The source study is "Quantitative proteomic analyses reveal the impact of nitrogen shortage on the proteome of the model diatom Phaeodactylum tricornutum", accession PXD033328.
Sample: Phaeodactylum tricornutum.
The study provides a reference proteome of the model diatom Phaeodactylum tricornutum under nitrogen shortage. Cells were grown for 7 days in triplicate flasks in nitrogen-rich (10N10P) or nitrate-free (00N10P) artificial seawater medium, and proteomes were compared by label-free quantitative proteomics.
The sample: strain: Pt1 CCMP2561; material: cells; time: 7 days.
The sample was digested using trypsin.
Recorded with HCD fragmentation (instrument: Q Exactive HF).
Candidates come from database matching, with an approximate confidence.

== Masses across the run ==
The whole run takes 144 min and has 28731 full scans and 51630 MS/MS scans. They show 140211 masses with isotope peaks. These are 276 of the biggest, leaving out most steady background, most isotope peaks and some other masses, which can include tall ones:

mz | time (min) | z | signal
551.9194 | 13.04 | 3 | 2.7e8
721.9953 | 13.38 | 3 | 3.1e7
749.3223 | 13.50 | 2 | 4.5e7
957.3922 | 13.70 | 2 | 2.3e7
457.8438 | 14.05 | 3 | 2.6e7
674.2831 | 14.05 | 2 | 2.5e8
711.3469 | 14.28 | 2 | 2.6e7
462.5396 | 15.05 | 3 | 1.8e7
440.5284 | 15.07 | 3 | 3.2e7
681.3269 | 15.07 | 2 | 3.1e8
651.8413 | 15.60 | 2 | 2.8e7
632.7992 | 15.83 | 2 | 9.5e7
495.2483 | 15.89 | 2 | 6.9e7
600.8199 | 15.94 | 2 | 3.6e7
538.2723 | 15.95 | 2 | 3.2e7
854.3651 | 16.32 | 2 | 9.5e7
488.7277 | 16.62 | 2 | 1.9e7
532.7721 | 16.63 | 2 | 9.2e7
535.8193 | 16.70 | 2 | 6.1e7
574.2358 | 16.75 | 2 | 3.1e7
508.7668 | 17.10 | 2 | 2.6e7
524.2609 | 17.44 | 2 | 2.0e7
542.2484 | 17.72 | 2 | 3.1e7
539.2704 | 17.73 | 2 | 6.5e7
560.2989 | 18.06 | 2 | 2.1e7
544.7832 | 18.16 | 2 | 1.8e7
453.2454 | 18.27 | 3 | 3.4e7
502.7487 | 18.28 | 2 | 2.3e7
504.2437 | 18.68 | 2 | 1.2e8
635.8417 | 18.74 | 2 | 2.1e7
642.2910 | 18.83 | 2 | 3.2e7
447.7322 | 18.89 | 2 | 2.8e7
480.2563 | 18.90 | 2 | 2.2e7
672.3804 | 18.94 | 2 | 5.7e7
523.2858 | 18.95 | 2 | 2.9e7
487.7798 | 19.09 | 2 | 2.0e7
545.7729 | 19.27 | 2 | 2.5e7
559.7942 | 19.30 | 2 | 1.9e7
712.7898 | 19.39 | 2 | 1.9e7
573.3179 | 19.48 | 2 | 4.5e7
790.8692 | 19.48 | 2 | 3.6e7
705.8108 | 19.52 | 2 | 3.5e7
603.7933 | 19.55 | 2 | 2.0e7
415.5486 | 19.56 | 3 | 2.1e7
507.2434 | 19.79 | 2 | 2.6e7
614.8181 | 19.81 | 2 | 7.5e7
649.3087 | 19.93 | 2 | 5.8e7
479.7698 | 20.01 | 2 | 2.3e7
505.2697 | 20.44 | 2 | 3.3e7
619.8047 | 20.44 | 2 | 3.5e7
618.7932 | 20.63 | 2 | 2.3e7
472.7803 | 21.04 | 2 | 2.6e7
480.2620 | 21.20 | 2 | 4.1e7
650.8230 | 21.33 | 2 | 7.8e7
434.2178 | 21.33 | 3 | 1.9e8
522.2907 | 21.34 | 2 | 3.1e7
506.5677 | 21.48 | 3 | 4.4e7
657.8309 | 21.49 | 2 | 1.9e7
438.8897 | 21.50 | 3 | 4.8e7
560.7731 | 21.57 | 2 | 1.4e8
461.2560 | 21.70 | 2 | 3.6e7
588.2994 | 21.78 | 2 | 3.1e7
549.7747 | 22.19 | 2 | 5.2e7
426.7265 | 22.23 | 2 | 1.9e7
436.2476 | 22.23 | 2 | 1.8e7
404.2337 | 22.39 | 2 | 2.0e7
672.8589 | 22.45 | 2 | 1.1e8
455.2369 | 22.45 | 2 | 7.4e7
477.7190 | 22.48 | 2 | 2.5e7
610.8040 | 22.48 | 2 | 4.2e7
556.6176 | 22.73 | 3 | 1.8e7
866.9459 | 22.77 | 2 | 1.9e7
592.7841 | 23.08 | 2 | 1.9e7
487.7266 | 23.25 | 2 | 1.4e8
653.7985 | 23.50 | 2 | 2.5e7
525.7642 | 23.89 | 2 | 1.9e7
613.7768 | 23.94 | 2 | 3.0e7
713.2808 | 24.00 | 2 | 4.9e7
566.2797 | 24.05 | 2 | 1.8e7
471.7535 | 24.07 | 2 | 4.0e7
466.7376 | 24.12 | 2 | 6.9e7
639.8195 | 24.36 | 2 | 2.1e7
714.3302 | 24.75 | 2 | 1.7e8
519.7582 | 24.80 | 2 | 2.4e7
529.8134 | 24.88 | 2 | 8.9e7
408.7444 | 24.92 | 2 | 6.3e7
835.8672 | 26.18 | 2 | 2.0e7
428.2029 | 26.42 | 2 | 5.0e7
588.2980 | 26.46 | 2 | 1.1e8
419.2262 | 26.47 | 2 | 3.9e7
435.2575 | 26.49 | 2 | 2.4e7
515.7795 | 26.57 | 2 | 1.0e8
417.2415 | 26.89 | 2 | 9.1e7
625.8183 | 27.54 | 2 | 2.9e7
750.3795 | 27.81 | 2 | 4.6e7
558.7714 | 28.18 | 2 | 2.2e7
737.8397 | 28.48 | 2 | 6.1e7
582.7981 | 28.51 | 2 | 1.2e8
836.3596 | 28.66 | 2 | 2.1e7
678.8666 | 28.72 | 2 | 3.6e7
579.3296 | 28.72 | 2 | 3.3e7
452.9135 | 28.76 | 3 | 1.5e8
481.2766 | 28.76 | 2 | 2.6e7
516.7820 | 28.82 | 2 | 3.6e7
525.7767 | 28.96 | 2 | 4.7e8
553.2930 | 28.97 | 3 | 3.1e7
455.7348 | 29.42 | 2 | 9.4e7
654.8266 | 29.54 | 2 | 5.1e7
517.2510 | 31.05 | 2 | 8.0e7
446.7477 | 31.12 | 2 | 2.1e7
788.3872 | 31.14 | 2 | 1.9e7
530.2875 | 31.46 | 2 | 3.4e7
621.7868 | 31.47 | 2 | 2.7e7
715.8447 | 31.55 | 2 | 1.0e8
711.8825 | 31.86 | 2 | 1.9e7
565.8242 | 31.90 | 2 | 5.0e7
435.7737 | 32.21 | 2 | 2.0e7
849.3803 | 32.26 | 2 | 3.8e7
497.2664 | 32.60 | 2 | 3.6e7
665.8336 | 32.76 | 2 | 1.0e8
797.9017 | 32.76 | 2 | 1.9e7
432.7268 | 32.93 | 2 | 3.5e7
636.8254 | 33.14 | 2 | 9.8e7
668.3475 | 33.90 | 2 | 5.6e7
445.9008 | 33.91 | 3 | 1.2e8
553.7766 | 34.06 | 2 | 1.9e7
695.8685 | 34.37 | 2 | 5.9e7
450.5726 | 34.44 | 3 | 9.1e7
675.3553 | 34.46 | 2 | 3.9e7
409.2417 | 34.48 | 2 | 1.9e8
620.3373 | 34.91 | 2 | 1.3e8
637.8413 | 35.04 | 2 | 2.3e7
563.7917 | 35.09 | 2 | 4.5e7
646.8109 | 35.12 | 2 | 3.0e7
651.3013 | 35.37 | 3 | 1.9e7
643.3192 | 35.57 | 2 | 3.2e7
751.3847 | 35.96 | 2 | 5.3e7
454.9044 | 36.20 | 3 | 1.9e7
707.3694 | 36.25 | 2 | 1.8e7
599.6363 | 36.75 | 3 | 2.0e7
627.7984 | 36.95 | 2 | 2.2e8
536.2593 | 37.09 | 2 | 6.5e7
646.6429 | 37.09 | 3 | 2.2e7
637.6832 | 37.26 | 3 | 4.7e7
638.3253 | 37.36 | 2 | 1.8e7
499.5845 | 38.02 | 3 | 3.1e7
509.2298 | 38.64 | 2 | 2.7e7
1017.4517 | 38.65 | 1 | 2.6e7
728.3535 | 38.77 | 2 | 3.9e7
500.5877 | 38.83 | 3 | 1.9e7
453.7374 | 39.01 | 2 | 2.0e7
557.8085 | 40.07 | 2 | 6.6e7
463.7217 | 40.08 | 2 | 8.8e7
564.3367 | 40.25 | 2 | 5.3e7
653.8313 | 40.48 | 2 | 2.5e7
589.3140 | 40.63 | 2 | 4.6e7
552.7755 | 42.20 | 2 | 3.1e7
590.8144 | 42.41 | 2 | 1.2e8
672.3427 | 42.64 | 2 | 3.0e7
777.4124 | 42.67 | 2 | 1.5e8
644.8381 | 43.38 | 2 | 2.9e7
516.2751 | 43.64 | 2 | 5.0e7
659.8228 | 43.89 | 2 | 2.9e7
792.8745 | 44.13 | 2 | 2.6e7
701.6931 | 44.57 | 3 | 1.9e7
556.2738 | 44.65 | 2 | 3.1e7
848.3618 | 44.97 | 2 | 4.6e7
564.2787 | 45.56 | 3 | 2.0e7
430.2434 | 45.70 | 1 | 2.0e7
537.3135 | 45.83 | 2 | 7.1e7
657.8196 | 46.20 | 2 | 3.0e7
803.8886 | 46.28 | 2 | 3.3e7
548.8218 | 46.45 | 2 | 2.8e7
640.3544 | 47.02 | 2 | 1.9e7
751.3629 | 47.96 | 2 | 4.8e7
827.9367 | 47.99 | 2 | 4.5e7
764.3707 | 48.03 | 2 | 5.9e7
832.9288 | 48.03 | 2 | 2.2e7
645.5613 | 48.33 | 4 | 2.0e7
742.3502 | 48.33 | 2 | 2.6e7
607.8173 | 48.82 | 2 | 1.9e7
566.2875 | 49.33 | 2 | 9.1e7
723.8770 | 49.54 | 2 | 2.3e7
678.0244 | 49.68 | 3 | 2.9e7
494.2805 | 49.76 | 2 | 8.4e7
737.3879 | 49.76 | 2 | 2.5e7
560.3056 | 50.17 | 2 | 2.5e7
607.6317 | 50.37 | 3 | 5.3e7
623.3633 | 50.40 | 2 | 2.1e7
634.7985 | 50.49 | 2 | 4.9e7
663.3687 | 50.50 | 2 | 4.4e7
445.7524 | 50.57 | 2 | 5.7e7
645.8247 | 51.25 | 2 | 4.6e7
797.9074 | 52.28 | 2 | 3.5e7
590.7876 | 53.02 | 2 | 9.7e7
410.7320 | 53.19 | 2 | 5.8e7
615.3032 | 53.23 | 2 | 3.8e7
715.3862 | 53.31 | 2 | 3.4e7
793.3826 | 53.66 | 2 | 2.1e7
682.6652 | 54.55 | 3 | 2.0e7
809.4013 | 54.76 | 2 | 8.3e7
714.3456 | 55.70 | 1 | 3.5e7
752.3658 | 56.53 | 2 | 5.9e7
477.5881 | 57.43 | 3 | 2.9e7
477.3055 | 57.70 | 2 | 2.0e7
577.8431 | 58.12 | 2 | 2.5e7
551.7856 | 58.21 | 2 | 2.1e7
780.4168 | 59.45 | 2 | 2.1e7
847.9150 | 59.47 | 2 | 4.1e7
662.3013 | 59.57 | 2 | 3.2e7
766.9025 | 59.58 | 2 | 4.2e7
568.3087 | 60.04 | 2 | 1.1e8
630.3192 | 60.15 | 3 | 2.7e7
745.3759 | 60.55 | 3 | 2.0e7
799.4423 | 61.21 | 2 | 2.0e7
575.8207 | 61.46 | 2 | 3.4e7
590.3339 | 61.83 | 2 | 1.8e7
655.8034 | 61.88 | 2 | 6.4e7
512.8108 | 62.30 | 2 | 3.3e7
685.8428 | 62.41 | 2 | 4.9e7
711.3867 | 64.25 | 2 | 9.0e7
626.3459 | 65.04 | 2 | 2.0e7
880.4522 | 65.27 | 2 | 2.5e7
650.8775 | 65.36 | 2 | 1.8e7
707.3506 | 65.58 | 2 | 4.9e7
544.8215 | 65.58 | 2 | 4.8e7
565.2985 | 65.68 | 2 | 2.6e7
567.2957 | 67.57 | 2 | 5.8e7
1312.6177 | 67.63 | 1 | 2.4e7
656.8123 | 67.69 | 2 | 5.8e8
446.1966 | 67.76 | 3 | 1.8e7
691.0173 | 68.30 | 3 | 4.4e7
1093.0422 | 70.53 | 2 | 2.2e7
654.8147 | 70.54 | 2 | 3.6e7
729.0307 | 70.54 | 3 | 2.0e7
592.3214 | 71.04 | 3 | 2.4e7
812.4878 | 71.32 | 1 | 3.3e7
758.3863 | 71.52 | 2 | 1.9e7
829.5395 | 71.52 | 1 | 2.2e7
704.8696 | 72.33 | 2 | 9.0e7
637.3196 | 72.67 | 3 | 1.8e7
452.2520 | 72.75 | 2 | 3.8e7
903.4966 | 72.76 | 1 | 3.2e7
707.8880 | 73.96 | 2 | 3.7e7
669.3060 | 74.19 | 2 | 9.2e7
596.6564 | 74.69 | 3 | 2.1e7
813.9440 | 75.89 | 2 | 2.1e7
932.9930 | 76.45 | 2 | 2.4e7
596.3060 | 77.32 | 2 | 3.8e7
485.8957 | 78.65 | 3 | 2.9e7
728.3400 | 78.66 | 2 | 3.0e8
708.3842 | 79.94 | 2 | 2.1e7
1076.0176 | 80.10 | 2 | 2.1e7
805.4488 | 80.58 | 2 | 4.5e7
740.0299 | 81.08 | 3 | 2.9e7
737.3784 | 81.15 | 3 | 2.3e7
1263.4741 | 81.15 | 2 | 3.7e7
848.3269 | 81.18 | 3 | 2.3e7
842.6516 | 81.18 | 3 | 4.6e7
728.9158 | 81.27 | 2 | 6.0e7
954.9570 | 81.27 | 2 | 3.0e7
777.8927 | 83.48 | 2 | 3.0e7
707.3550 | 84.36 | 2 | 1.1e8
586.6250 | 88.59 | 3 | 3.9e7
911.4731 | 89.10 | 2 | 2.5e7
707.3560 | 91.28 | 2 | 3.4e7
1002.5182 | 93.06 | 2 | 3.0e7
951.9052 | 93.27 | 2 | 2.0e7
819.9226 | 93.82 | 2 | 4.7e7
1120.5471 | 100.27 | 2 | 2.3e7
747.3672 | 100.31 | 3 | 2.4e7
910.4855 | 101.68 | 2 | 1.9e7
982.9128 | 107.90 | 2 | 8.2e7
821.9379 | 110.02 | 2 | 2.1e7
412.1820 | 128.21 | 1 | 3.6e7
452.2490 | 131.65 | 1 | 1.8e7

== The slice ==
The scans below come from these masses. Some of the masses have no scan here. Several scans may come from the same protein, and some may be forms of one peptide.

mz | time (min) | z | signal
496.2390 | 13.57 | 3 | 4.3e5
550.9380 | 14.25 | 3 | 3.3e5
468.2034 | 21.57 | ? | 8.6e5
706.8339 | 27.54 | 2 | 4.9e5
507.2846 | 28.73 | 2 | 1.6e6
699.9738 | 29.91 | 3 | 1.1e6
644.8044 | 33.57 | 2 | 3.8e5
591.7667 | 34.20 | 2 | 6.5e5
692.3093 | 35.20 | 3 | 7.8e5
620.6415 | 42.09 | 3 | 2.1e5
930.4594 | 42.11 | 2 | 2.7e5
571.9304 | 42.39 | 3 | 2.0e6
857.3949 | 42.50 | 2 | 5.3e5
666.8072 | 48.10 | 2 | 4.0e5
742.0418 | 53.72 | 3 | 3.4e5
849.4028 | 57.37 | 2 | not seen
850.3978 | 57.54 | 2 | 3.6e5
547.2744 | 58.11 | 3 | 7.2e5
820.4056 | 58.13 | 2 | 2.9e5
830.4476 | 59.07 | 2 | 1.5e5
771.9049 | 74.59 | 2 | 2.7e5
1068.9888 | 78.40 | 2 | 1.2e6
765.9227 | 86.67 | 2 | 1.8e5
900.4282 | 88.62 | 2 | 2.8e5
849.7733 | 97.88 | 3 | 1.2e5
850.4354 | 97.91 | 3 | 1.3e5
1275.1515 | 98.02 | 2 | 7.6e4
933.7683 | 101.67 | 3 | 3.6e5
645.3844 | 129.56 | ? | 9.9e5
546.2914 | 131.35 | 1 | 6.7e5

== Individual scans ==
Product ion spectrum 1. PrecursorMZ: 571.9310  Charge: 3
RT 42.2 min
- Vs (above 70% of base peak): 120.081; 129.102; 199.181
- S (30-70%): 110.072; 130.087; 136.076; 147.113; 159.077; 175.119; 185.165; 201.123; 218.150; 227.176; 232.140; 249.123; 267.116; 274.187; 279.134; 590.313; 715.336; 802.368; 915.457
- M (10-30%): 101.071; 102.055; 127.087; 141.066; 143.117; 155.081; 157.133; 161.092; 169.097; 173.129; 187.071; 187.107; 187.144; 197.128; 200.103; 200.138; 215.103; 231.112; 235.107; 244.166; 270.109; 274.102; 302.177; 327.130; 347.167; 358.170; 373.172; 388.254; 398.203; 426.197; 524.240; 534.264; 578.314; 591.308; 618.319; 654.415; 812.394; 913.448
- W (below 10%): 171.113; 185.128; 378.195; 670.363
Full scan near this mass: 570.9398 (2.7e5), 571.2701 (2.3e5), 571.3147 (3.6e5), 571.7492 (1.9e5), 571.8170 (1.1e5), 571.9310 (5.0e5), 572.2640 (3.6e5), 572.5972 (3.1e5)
Peak assignments: {"immonium E": 102.055, "immonium H": 110.072, "immonium F": 120.081, "y1-18": 129.102, "y1-17": 130.087, "immonium Y": 136.076, "y1": 147.113, "a2": 159.077, "b2": 187.071, "y2-18": 200.138, "y2-17": 201.123, "y2": 218.150, "b3-18": 270.109, "internal SDA": 274.102, "internal SDAV": 373.172, "y4": 388.254, "y6": 590.313}
Potential peptides:
#1 GETM[Oxidation]HFEYISDAVAK - probable, 90%
Source protein: 6,7-dimethyl-8-ribityllumazine synthase (PTTT1_LOCUS55569, A0A8J9U111)

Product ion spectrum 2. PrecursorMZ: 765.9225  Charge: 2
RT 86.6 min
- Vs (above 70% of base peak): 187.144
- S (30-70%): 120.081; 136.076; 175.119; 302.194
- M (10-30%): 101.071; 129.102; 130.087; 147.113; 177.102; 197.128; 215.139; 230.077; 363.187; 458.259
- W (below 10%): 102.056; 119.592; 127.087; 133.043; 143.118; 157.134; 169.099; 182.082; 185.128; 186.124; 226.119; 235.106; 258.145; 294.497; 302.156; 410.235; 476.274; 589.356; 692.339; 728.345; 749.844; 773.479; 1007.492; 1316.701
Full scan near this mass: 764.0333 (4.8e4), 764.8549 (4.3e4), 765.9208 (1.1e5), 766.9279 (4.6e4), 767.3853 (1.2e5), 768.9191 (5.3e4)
Peak assignments: {"immonium E": 102.056, "y1-18": 129.102, "y1-17": 130.087, "y1": 147.113, "internal IA-28": 157.134, "internal IA": 185.128, "a2": 187.144, "b2-18": 197.128, "b2": 215.139, "internal ND": 230.077, "y2-18": 258.145, "y3": 363.187, "y4-18": 458.259, "y4": 476.274, "y5": 589.356, "y7": 773.479, "y12": 1316.701}
Potential peptides:
#1 TINDNSIAILLSEK - probable, 90%
Source protein: Uncharacterized AAA domain-containing protein ycf46 (ycf46, Q5D708)

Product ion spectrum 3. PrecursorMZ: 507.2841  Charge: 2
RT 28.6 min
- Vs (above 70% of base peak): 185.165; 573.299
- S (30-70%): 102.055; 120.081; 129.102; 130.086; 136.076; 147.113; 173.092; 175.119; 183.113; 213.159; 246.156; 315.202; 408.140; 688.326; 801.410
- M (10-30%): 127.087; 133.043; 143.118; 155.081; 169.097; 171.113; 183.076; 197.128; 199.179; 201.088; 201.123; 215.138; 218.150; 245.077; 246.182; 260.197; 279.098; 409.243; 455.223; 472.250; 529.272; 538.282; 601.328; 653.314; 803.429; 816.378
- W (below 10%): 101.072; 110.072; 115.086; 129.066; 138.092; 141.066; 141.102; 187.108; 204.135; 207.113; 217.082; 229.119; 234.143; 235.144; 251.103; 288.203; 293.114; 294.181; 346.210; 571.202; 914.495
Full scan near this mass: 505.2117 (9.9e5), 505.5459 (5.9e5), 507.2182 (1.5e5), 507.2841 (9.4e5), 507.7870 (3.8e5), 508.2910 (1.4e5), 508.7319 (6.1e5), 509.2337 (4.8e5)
Peak assignments: {"immonium E": 102.055, "y1": 175.119, "a2": 185.165, "b2": 213.159, "y2": 246.156, "y4-17": 455.223, "y4": 472.250, "y5": 573.299, "y6": 688.326, "y7": 801.410, "y8": 914.495}
Potential peptides:
#1 VLIDTPEAR - secure, 99%
Source protein: Ornithine cyclodeaminase (PTTT1_LOCUS55049, A0A8J9TG47)

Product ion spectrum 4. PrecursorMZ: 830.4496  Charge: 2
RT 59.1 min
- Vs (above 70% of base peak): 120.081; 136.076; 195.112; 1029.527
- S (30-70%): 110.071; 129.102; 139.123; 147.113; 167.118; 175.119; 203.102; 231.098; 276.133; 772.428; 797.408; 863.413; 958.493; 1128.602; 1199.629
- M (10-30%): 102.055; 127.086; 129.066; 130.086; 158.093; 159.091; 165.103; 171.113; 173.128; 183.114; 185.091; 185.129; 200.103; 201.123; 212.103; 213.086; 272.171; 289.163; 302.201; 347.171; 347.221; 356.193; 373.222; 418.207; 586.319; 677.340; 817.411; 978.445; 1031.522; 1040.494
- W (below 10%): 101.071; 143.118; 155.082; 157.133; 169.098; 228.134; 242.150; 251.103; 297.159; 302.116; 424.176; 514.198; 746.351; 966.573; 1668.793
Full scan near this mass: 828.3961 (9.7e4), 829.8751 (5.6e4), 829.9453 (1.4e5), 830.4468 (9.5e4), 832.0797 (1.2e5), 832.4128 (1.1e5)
Peak assignments: {"immonium Q": 101.071, "immonium F": 120.081, "a2": 157.133, "y1-17": 158.093, "b2-18": 167.118, "y1": 175.119, "b2": 185.129, "internal AVA": 242.150, "internal AFQ": 347.171, "y3-17": 356.193, "y3": 373.222, "internal AFQA": 418.207, "b8": 772.428, "y9": 958.493, "y10": 1029.527, "y11": 1128.602, "y12": 1199.629}
Potential peptides:
#1 LAFQAVAADTAQVPTR at M+1 - secure, 99%
Source protein: Ornithine cyclodeaminase (PTTT1_LOCUS55049, A0A8J9TG47)

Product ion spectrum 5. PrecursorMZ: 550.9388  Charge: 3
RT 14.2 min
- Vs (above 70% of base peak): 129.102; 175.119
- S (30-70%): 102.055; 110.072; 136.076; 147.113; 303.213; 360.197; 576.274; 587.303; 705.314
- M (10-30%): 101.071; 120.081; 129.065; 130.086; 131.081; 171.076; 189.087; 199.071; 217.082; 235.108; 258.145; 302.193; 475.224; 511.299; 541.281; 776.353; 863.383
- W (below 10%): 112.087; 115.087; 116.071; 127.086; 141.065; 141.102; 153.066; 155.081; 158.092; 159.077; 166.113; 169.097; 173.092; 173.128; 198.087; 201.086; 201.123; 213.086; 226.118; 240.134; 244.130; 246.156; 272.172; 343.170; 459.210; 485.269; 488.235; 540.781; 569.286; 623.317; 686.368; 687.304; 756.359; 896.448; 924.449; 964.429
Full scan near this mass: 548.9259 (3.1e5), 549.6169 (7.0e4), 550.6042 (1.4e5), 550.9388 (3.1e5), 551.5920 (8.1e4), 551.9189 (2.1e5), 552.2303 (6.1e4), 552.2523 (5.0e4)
Peak assignments: {"immonium E": 102.055, "immonium R-17": 112.087, "y1-17": 158.092, "y1": 175.119, "b2-18": 240.134, "y2": 246.156, "b2": 258.145, "y3-17": 343.170, "y3": 360.197, "internal EETV": 459.210, "y4": 475.224, "b4": 488.235, "b5-18": 569.286, "y5": 576.274, "b5": 587.303, "b6": 686.368, "y6-18": 687.304, "y6": 705.314, "y7": 776.353, "y8": 863.383, "y9": 964.429}
Potential peptides:
#1 KEETVVTSAETDNAR at M+1 - secure, 99%
Source protein: PRP1 splicing factor N-terminal domain-containing protein (PTTT1_LOCUS10470, A0A8J9T0Z1)

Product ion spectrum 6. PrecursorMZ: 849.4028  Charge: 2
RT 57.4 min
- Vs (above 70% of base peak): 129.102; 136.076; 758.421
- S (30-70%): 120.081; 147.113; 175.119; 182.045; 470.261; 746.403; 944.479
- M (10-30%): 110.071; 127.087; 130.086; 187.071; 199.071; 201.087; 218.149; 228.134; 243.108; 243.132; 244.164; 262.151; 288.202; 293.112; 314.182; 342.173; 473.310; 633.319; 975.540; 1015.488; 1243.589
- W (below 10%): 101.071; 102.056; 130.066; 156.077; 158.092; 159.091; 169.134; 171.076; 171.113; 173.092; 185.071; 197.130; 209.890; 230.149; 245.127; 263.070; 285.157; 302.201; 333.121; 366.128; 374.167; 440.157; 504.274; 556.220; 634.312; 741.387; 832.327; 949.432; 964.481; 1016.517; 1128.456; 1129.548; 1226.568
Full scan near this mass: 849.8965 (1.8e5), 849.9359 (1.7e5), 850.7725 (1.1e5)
Against scan 1, this peptide measures about 15.98 Da lighter. Recurring here: that scan's b2, y1 and y2.
Peak assignments: {"immonium E": 102.056, "immonium H": 110.071, "immonium F": 120.081, "y1-18": 129.102, "y1-17": 130.086, "immonium Y": 136.076, "y1": 147.113, "b2": 187.071, "y2": 218.149, "b5": 556.220, "b7": 832.327}
Potential peptides:
#1 GETMHFEYISDAVAK - uncertain, 60%
Source protein: 6,7-dimethyl-8-ribityllumazine synthase (PTTT1_LOCUS55569, A0A8J9U111), if the peptide is right

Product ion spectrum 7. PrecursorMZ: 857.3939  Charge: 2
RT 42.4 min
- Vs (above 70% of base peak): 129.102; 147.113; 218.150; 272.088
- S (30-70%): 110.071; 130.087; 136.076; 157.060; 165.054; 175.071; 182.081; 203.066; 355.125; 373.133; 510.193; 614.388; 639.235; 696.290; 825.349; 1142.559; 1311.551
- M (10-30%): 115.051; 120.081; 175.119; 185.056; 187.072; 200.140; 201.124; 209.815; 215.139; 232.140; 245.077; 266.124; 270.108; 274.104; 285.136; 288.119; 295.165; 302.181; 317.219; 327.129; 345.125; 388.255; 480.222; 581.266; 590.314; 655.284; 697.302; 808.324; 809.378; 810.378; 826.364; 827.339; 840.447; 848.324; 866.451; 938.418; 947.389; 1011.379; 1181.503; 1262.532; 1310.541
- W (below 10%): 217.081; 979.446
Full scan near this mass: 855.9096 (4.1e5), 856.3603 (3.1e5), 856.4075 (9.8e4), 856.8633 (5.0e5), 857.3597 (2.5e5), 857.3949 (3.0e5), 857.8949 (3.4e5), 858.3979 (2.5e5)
The same neutral mass as scan 1, at another charge and at about the same time. Recurring here: scan 1's b2, y1, y2, y4 and y6.
Peak assignments: {"immonium H": 110.071, "immonium F": 120.081, "y1-18": 129.102, "y1-17": 130.087, "immonium Y": 136.076, "y1": 147.113, "b2": 187.072, "y2-18": 200.140, "y2-17": 201.124, "y2": 218.150, "b3-18": 270.108, "internal SDA": 274.104, "b3": 288.119, "y3": 317.219, "y4": 388.255, "y6": 590.314, "b6-64": 655.284, "b7": 848.324, "b8-64": 947.389, "b8": 1011.379, "b11-64": 1262.532}
Potential peptides:
#1 GETM[Oxidation]HFEYISDAVAK - secure, 99%
Source protein: 6,7-dimethyl-8-ribityllumazine synthase (PTTT1_LOCUS55569, A0A8J9U111)

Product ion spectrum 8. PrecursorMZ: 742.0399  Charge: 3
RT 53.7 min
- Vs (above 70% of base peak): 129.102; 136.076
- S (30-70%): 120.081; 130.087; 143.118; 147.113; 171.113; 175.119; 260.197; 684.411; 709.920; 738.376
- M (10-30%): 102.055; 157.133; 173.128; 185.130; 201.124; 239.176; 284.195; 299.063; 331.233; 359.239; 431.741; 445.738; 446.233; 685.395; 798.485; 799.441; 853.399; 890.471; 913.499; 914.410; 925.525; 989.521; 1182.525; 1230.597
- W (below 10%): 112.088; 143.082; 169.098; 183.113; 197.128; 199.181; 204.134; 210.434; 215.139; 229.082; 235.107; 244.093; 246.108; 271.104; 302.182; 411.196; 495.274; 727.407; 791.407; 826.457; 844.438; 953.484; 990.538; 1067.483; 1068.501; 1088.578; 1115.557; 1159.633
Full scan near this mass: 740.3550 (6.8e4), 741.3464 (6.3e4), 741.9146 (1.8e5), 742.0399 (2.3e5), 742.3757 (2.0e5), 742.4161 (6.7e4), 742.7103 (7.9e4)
Peak assignments: {"immonium R-17": 112.088, "immonium Y": 136.076, "a2": 143.118, "b2": 171.113, "y1": 175.119, "b3": 284.195, "y3": 359.239, "b7": 685.395, "y6": 738.376, "y7": 853.399, "y17^2": 914.410, "y9": 1067.483, "y10": 1182.525}
Potential peptides:
#1 VAILSNSAGTKDDVDYTDAIR - secure, 99%
Source protein: Uncharacterized protein (PTTT1_LOCUS2946, A0A8J9RZH6)

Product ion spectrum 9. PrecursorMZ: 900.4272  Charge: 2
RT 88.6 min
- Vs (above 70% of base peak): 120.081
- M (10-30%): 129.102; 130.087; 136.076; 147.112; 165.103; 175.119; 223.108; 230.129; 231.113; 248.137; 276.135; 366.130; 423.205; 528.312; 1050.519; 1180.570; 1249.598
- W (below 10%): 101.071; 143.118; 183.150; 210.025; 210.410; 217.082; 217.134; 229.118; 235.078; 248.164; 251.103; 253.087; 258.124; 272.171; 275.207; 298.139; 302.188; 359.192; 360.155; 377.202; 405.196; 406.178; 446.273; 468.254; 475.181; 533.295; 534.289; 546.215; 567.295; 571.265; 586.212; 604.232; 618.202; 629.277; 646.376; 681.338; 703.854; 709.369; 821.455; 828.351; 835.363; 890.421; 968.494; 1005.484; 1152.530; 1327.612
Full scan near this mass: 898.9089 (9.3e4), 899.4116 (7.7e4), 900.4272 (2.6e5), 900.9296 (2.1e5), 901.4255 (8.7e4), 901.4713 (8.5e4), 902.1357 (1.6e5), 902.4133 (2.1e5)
Peak assignments: {"a1": 101.071, "immonium F": 120.081, "y1-18": 129.102, "y1-17": 130.087, "y1": 147.112, "internal VE": 229.118, "a2": 248.137, "y2": 248.164, "b2-18": 258.124, "b2": 276.135, "y3-18": 359.192, "internal PFD": 360.155, "y3": 377.202, "b3-18": 405.196, "b3-17": 406.178, "b3": 423.205, "internal PFDD": 475.181, "y5": 533.295, "y6": 646.376, "y9": 1005.484, "y10": 1152.530, "y11": 1249.598}
Potential peptides:
#1 QFFQPFDDELGVETK - secure, 99%
Source protein: ATP phosphoribosyltransferase (PTTT1_LOCUS27230, A0A8J9TNZ4)

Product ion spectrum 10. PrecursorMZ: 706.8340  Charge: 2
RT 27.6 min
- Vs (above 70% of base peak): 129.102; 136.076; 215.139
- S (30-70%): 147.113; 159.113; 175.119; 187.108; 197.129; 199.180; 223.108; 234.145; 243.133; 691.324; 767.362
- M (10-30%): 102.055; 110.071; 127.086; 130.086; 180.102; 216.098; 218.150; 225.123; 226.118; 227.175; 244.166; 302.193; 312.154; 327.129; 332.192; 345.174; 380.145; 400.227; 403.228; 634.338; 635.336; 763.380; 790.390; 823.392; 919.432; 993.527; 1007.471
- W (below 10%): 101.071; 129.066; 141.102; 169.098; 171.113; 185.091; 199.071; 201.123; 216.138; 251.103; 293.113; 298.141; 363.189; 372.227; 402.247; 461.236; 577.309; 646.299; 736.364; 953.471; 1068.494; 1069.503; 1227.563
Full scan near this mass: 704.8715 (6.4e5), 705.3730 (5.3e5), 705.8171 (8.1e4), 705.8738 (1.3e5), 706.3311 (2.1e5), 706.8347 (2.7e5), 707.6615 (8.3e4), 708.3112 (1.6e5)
Peak assignments: {"a1": 102.055, "y1-18": 129.102, "y1-17": 130.086, "immonium Y": 136.076, "y1": 147.113, "y2-17": 201.123, "a2": 215.139, "y2": 218.150, "b2-18": 225.123, "b2": 243.133, "b3-18": 312.154, "y3": 332.192, "internal SYE": 380.145, "y4": 461.236, "y6": 691.324, "y7": 790.390, "y8": 919.432}
Potential peptides:
#1 ELSYEVTEENAK at M+1 - probable, 90%

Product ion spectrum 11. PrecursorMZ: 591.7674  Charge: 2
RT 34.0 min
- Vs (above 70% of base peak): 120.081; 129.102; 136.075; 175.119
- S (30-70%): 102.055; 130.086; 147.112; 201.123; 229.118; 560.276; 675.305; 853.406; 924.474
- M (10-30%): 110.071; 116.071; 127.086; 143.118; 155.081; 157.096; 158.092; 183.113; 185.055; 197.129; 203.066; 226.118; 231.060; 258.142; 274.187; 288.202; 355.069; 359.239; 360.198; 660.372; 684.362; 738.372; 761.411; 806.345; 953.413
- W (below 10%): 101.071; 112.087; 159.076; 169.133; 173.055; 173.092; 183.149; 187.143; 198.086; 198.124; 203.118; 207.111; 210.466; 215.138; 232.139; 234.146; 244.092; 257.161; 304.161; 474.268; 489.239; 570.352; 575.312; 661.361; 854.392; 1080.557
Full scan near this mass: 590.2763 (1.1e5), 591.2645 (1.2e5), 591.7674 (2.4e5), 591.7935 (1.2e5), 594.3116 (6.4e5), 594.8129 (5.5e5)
Compared with scan 8, the neutral mass is about 1041.58 Da lighter. Recurring here: that scan's y1, y3, y6 and y7.
Peak assignments: {"immonium R-17": 112.087, "immonium Y": 136.075, "y1-17": 158.092, "y1": 175.119, "a2": 203.066, "b2": 231.060, "y2": 288.202, "y3": 359.239, "y4": 474.268, "y5": 575.312, "y6": 738.372, "y7": 853.406}
Potential peptides:
#1 DDVDYTDAIR - secure, 99%
Source protein: Uncharacterized protein (PTTT1_LOCUS2946, A0A8J9RZH6)

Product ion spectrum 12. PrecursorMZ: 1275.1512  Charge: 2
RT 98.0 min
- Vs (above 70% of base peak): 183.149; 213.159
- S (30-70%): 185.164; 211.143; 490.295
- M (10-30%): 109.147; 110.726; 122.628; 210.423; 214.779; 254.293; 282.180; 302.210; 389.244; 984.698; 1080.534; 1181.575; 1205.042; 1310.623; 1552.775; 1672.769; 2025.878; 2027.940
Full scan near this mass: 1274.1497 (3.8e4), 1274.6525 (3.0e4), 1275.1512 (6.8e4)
Peak assignments: {"internal PI-28": 183.149, "a2": 185.164, "internal PI": 211.143, "b2": 213.159, "internal PIA": 282.180, "y3": 389.244, "y4": 490.295, "y9": 1080.534, "y10": 1181.575, "y11": 1310.623, "y13": 1552.775, "y18": 2025.878}
Potential peptides:
#1 VLVPIAEGSEEIETTC[Carbamidomethyl]ITDTLTR at M+2 - probable, 90%
Source protein: DJ-1/PfpI domain-containing protein (PHATRDRAFT_32791, B7FSM8)

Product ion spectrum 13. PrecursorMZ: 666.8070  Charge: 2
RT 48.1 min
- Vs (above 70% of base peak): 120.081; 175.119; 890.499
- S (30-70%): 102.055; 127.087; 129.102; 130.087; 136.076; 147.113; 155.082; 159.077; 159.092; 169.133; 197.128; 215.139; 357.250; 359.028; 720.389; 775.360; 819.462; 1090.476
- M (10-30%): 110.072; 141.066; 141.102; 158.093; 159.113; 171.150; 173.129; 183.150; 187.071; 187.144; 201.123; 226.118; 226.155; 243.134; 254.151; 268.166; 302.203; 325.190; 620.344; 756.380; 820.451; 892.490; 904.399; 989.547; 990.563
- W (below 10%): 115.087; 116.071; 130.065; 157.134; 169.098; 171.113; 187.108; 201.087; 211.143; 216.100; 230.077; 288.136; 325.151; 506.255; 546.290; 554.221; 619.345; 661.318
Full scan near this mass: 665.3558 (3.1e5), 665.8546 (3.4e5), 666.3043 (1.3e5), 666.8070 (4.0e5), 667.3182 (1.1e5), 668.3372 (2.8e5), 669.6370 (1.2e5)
Peak assignments: {"immonium E": 102.055, "y1-17": 158.093, "immonium W": 159.092, "y1": 175.119, "a2": 215.139, "b2": 243.134, "y4": 546.290, "y5": 661.318, "y6": 775.360, "y7": 904.399, "y8": 1090.476}
Potential peptides:
#1 LEWENDELER - secure, 99%
Source protein: PRP1 splicing factor N-terminal domain-containing protein (PTTT1_LOCUS10470, A0A8J9T0Z1)

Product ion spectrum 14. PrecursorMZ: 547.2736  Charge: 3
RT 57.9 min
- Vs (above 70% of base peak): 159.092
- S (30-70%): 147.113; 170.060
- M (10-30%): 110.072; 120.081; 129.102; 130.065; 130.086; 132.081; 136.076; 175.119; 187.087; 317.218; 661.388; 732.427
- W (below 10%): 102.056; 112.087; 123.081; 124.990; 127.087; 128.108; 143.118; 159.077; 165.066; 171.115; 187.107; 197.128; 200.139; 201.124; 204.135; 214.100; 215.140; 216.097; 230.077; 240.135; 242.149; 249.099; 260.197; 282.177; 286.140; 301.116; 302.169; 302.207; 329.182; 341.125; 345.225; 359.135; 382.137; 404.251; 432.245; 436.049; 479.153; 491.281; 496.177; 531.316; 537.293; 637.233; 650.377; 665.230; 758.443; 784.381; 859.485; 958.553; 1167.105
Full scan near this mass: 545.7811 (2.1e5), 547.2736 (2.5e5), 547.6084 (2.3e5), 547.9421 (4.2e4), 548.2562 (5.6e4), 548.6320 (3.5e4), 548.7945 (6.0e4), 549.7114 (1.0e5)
Peak assignments: {"immonium E": 102.056, "immonium H": 110.072, "y1-18": 129.102, "y1-17": 130.086, "y1": 147.113, "immonium W": 159.092, "y2": 260.197, "internal DGI": 286.140, "y3": 317.218, "internal TNL": 329.182, "internal DEH": 382.137, "y4": 432.245, "internal NDEH": 496.177, "y5": 531.316, "b5-17": 665.230, "y7": 758.443, "y8": 859.485, "y9": 958.553}
Potential peptides:
#1 WNDEHVTNLVDGIK - secure, 99%
Source protein: 6,7-dimethyl-8-ribityllumazine synthase (PTTT1_LOCUS55569, A0A8J9U111)
Probably co-isolated: DGWAGLSSGLK (2+), giving b3 359.135, y4 404.251, y5 491.281, y7 661.388, y8 732.427

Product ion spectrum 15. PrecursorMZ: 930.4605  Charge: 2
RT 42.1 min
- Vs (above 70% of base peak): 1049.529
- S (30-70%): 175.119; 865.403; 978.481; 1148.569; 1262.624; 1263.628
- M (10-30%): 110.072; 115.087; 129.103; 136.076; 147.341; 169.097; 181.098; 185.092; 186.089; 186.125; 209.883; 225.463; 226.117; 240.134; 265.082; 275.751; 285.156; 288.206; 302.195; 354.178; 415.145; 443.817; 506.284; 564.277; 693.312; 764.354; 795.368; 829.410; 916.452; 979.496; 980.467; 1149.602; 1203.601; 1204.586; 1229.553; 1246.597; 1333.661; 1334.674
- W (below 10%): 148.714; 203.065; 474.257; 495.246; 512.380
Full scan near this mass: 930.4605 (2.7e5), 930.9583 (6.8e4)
Peak assignments: {"internal PA": 169.097, "y1": 175.119, "b2": 203.065, "internal GPA": 226.117, "internal PAA": 240.134, "internal ANV": 285.156, "internal PAAN": 354.178, "y6": 564.277, "y7": 693.312, "y8": 764.354, "y9": 865.403, "y10": 978.481, "y11": 1049.529, "y12": 1148.569, "b13-18": 1149.602, "y13": 1262.624, "y13 M+1": 1263.628, "y14": 1333.661, "y14 M+1": 1334.674}
Potential peptides:
#1 SDVGPAANVALTAESTGGSR - secure, 99%
Source protein: PRP1 splicing factor N-terminal domain-containing protein (PTTT1_LOCUS10470, A0A8J9T0Z1)

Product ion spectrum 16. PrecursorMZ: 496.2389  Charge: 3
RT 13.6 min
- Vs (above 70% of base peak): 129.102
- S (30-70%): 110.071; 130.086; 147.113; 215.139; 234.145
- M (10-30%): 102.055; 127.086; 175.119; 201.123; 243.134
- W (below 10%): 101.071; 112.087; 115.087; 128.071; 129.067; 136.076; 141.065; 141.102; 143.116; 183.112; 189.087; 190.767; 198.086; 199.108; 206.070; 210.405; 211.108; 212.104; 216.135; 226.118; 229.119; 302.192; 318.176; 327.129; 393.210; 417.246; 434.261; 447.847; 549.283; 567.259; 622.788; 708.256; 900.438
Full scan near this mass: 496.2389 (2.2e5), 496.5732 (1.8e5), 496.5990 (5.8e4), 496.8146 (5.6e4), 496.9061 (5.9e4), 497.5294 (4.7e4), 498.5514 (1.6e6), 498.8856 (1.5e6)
Peak assignments: {"immonium Q": 101.071, "immonium E": 102.055, "immonium H": 110.071, "y1-18": 129.102, "y1-17": 130.086, "y1": 147.113, "internal TV-18": 183.112, "internal TV": 201.123, "a2": 215.139, "y2-18": 216.135, "y2": 234.145, "b2": 243.134, "y7^2": 393.210, "y4": 434.261, "y5": 549.283, "y11^2": 622.788, "y8": 900.438}
Potential peptides:
#1 LEESQDHVDTVSK - secure, 99%
Source protein: PRP1 splicing factor N-terminal domain-containing protein (PTTT1_LOCUS10470, A0A8J9T0Z1)

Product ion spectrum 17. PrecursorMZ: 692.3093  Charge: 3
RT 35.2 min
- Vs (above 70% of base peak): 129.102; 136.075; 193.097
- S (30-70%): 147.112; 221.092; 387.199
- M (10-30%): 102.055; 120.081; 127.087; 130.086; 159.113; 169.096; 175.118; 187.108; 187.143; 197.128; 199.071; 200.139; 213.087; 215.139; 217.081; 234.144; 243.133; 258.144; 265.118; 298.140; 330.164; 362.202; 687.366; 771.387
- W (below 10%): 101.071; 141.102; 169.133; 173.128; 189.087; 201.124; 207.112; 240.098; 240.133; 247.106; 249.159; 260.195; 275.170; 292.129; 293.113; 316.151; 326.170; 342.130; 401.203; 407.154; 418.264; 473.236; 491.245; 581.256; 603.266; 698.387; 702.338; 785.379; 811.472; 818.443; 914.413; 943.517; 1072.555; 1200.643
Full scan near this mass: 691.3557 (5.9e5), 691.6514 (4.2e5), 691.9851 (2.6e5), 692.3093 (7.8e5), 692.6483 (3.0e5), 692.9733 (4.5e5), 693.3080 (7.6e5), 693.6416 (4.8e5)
Peak assignments: none
Potential peptides: unidentified

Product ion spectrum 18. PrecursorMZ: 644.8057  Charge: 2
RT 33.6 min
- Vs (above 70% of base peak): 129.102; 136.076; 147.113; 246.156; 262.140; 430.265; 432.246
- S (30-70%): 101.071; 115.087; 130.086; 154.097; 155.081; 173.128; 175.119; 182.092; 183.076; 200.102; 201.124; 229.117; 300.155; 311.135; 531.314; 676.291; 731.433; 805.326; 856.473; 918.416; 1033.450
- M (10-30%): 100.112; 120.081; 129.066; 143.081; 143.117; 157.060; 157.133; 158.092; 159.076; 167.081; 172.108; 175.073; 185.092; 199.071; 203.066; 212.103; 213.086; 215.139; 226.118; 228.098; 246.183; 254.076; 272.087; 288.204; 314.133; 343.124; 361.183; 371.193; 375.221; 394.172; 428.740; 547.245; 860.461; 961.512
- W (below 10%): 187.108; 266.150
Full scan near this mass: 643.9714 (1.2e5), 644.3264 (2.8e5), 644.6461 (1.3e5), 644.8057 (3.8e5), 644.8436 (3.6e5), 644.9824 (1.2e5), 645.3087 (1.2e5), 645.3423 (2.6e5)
Peak assignments: {"a2": 115.087, "b2": 143.081, "y1-17": 158.092, "y1": 175.119, "y2": 246.156, "internal AID": 300.155, "y3": 361.183, "b4": 371.193, "y5": 547.245, "y6": 676.291, "y7": 805.326, "y8": 918.416, "y9": 1033.450}
Potential peptides:
#1 AAIDLEEADDAR - secure, 99%
Source protein: PRP1 splicing factor N-terminal domain-containing protein (PTTT1_LOCUS10470, A0A8J9T0Z1)

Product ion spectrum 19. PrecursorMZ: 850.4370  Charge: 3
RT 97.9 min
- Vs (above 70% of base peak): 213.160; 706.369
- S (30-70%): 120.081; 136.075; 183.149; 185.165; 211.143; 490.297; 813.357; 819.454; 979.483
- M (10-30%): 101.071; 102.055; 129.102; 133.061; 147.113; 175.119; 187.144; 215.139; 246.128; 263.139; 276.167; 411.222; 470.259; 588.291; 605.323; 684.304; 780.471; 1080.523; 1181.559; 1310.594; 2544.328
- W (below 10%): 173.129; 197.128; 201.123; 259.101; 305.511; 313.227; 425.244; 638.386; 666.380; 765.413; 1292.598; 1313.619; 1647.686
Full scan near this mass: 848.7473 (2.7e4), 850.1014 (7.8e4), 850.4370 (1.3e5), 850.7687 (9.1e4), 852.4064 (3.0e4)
Peak assignments: {"immonium E": 102.055, "y1": 175.119, "internal PI-28": 183.149, "a2": 185.165, "internal IT-28": 187.144, "internal VP": 197.128, "internal PI": 211.143, "b2": 213.160, "internal IT": 215.139, "y2": 276.167, "internal PIAE": 411.222, "y4": 490.297, "y5-17": 588.291, "y5": 605.323, "y6": 706.369, "y7": 819.454, "y8": 979.483, "y9": 1080.523, "y11-18": 1292.598}
Potential peptides:
#1 VLVPIAEGSEEIETTC[Carbamidomethyl]ITDTLTR at M+2 - probable, 90%
Source protein: DJ-1/PfpI domain-containing protein (PHATRDRAFT_32791, B7FSM8)

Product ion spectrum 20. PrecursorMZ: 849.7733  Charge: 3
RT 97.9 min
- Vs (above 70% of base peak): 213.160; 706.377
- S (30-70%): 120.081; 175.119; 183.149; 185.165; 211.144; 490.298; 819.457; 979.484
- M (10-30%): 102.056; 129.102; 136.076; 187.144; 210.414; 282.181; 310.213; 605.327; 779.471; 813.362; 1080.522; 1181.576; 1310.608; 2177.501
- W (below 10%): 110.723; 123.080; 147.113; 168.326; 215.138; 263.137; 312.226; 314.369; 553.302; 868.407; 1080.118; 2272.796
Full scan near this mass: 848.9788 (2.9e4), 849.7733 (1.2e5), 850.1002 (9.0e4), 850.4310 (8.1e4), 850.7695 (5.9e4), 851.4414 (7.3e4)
Peak assignments: {"immonium E": 102.056, "y1": 175.119, "internal PI-28": 183.149, "a2": 185.165, "internal IT-28": 187.144, "internal PI": 211.144, "b2": 213.160, "internal IT": 215.138, "internal PIA": 282.181, "internal LVP": 310.213, "b3": 312.226, "y4": 490.298, "y5": 605.327, "y6": 706.377, "b8": 779.471, "y7": 819.457, "y8": 979.484, "y9": 1080.522, "y10": 1181.576, "y11": 1310.608}
Potential peptides:
#1 VLVPIAEGSEEIETTC[Carbamidomethyl]ITDTLTR - probable, 90%
Source protein: DJ-1/PfpI domain-containing protein (PHATRDRAFT_32791, B7FSM8)

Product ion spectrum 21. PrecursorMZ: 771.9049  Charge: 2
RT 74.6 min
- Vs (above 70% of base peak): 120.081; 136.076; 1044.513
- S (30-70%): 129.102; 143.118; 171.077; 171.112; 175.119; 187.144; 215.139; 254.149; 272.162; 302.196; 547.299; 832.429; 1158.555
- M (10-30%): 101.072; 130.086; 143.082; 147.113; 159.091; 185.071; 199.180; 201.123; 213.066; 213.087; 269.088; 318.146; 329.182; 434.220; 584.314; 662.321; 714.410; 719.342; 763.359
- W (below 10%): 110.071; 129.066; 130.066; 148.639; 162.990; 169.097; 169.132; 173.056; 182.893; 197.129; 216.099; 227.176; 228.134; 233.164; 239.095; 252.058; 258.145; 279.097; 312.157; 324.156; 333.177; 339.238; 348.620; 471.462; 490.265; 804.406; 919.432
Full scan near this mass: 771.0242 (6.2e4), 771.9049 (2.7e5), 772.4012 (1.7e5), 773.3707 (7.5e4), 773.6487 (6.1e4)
Peak assignments: {"a2": 143.118, "immonium W": 159.091, "b2": 171.112, "internal GD": 173.056, "y1": 175.119, "internal TL-28": 187.144, "internal TL-18": 197.129, "internal VT": 201.123, "internal PD": 213.087, "internal TL": 215.139, "internal LN": 228.134, "b3-18": 254.149, "b3": 272.162, "internal TLN": 329.182, "y4": 547.299, "y5": 662.321, "y6": 719.342, "y7": 832.429, "y9": 1044.513, "y10": 1158.555}
Potential peptides:
#1 AVTLNPDLGDSWVR - probable, 90%
Source protein: PRP1 splicing factor N-terminal domain-containing protein (PTTT1_LOCUS10470, A0A8J9T0Z1)

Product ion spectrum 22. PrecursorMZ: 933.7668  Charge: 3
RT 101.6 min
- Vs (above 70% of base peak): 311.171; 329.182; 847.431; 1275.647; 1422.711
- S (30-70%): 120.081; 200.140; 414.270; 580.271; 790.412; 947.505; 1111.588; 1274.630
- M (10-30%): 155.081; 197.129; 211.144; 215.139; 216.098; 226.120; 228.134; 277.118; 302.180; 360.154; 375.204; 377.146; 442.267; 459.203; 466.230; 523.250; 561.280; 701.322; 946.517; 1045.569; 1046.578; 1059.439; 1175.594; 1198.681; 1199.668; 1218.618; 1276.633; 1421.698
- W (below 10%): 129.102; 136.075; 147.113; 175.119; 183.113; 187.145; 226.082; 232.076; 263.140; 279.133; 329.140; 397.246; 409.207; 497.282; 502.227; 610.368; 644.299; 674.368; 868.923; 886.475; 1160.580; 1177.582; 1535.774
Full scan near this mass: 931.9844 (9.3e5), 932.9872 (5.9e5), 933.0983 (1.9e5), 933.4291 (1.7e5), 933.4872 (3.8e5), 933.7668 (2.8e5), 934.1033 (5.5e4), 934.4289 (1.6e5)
Peak assignments: {"immonium F": 120.081, "y1": 175.119, "b2": 232.076, "b4": 459.203, "y5-64": 497.282, "y5": 561.280, "y6-64": 610.368, "y6": 674.368, "y8-64": 886.475, "b9": 1059.439, "y11-64": 1111.588, "y11": 1175.594}
Potential peptides:
#1 AC[Carbamidomethyl]QVEEDNIFETSVPGAFELPM[Oxidation]AAR at M+2 - favoured, 75%
Source protein: 6,7-dimethyl-8-ribityllumazine synthase (PTTT1_LOCUS55569, A0A8J9U111), if the peptide is right

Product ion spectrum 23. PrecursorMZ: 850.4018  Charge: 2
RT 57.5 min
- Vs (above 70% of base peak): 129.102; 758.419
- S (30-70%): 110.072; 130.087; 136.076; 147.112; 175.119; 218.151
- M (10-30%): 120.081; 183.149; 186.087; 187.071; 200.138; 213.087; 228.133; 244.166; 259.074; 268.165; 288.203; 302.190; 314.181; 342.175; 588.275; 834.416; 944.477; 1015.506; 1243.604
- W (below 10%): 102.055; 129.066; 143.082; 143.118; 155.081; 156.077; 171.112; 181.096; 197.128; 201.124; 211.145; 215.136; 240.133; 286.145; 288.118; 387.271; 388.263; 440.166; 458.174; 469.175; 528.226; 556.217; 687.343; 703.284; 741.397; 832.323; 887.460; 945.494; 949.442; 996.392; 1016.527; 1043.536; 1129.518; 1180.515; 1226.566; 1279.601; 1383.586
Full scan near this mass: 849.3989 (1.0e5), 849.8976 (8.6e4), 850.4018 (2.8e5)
Peak assignments: {"immonium E": 102.055, "immonium H": 110.072, "immonium F": 120.081, "y1-18": 129.102, "y1-17": 130.087, "immonium Y": 136.076, "y1": 147.112, "b2": 187.071, "y2-18": 200.138, "y2-17": 201.124, "y2": 218.151, "b3": 288.118, "a5": 528.226, "b5": 556.217, "b6": 703.284, "b7": 832.323}
Potential peptides:
#1 GETMHFEYISDAVAK at M+2 - secure, 99%
Source protein: 6,7-dimethyl-8-ribityllumazine synthase (PTTT1_LOCUS55569, A0A8J9U111)

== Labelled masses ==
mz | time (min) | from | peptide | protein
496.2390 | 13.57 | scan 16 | LEESQDHVDTVSK | PRP1 splicing factor N-terminal domain-containing protein (A0A8J9T0Z1)
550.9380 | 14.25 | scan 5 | KEETVVTSAETDNAR at M+1 | PRP1 splicing factor N-terminal domain-containing protein (A0A8J9T0Z1)
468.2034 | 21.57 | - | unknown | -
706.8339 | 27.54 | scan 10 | ELSYEVTEENAK at M+1 | -
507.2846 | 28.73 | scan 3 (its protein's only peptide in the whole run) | VLIDTPEAR | Ornithine cyclodeaminase (A0A8J9TG47) (rests on one peptide)
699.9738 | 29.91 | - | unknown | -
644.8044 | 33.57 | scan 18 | AAIDLEEADDAR | PRP1 splicing factor N-terminal domain-containing protein (A0A8J9T0Z1)
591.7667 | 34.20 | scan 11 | DDVDYTDAIR | Uncharacterized protein (A0A8J9RZH6)
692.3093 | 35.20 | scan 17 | unknown | -
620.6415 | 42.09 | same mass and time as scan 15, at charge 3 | SDVGPAANVALTAESTGGSR | PRP1 splicing factor N-terminal domain-containing protein (A0A8J9T0Z1)
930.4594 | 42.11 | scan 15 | SDVGPAANVALTAESTGGSR | PRP1 splicing factor N-terminal domain-containing protein (A0A8J9T0Z1)
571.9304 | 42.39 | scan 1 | GETM[Oxidation]HFEYISDAVAK | 6,7-dimethyl-8-ribityllumazine synthase (A0A8J9U111)
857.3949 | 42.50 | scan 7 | GETM[Oxidation]HFEYISDAVAK | 6,7-dimethyl-8-ribityllumazine synthase (A0A8J9U111)
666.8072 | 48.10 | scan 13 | LEWENDELER | PRP1 splicing factor N-terminal domain-containing protein (A0A8J9T0Z1)
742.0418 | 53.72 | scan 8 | VAILSNSAGTKDDVDYTDAIR | Uncharacterized protein (A0A8J9RZH6)
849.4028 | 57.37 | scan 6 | GETMHFEYISDAVAK (uncertain) | 6,7-dimethyl-8-ribityllumazine synthase (A0A8J9U111), if the peptide is right
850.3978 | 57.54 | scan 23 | GETMHFEYISDAVAK at M+2 | 6,7-dimethyl-8-ribityllumazine synthase (A0A8J9U111)
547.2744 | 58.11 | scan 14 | WNDEHVTNLVDGIK | 6,7-dimethyl-8-ribityllumazine synthase (A0A8J9U111)
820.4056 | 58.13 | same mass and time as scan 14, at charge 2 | WNDEHVTNLVDGIK | 6,7-dimethyl-8-ribityllumazine synthase (A0A8J9U111)
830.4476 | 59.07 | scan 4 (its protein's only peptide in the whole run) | LAFQAVAADTAQVPTR at M+1 | Ornithine cyclodeaminase (A0A8J9TG47) (rests on one peptide)
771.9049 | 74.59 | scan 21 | AVTLNPDLGDSWVR | PRP1 splicing factor N-terminal domain-containing protein (A0A8J9T0Z1)
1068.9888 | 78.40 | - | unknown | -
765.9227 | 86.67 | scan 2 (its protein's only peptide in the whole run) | TINDNSIAILLSEK | ycf46 (rests on one peptide)
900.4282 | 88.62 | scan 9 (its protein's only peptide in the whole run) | QFFQPFDDELGVETK | ATP phosphoribosyltransferase (A0A8J9TNZ4) (rests on one peptide)
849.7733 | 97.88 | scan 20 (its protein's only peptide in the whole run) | VLVPIAEGSEEIETTC[Carbamidomethyl]ITDTLTR | DJ-1/PfpI domain-containing protein (B7FSM8) (rests on one peptide)
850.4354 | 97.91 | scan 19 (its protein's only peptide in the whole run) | VLVPIAEGSEEIETTC[Carbamidomethyl]ITDTLTR at M+2 | DJ-1/PfpI domain-containing protein (B7FSM8) (rests on one peptide)
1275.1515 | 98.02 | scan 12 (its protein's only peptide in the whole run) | VLVPIAEGSEEIETTC[Carbamidomethyl]ITDTLTR at M+2 | DJ-1/PfpI domain-containing protein (B7FSM8) (rests on one peptide)
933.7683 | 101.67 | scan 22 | AC[Carbamidomethyl]QVEEDNIFETSVPGAFELPM[Oxidation]AAR at M+2 (uncertain) | 6,7-dimethyl-8-ribityllumazine synthase (A0A8J9U111), if the peptide is right
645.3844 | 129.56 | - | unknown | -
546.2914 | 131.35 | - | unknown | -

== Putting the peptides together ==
- Scans 1, 7, 14 and 23: 2 peptides of 6,7-dimethyl-8-ribityllumazine synthase (PTTT1_LOCUS55569, A0A8J9U111). These scans cover residues 18-31 and 80-94 of its 143 residues. Scans 6 and 22 may belong here too.
- Scans 3 and 4: 2 peptides of Ornithine cyclodeaminase (PTTT1_LOCUS55049, A0A8J9TG47). These scans cover residues 24-39 and 261-269 of its 346 residues.
- Scans 5, 13, 15, 16, 18 and 21: 6 peptides of PRP1 splicing factor N-terminal domain-containing protein (PTTT1_LOCUS10470, A0A8J9T0Z1). These scans cover residues 39-58, 162-176, 440-451, 504-516, 682-691 and 930-943 of its 1013 residues.
- Scans 8 and 11: 2 peptides of Uncharacterized protein (PTTT1_LOCUS2946, A0A8J9RZH6). These scans cover residues 84-104 of its 190 residues.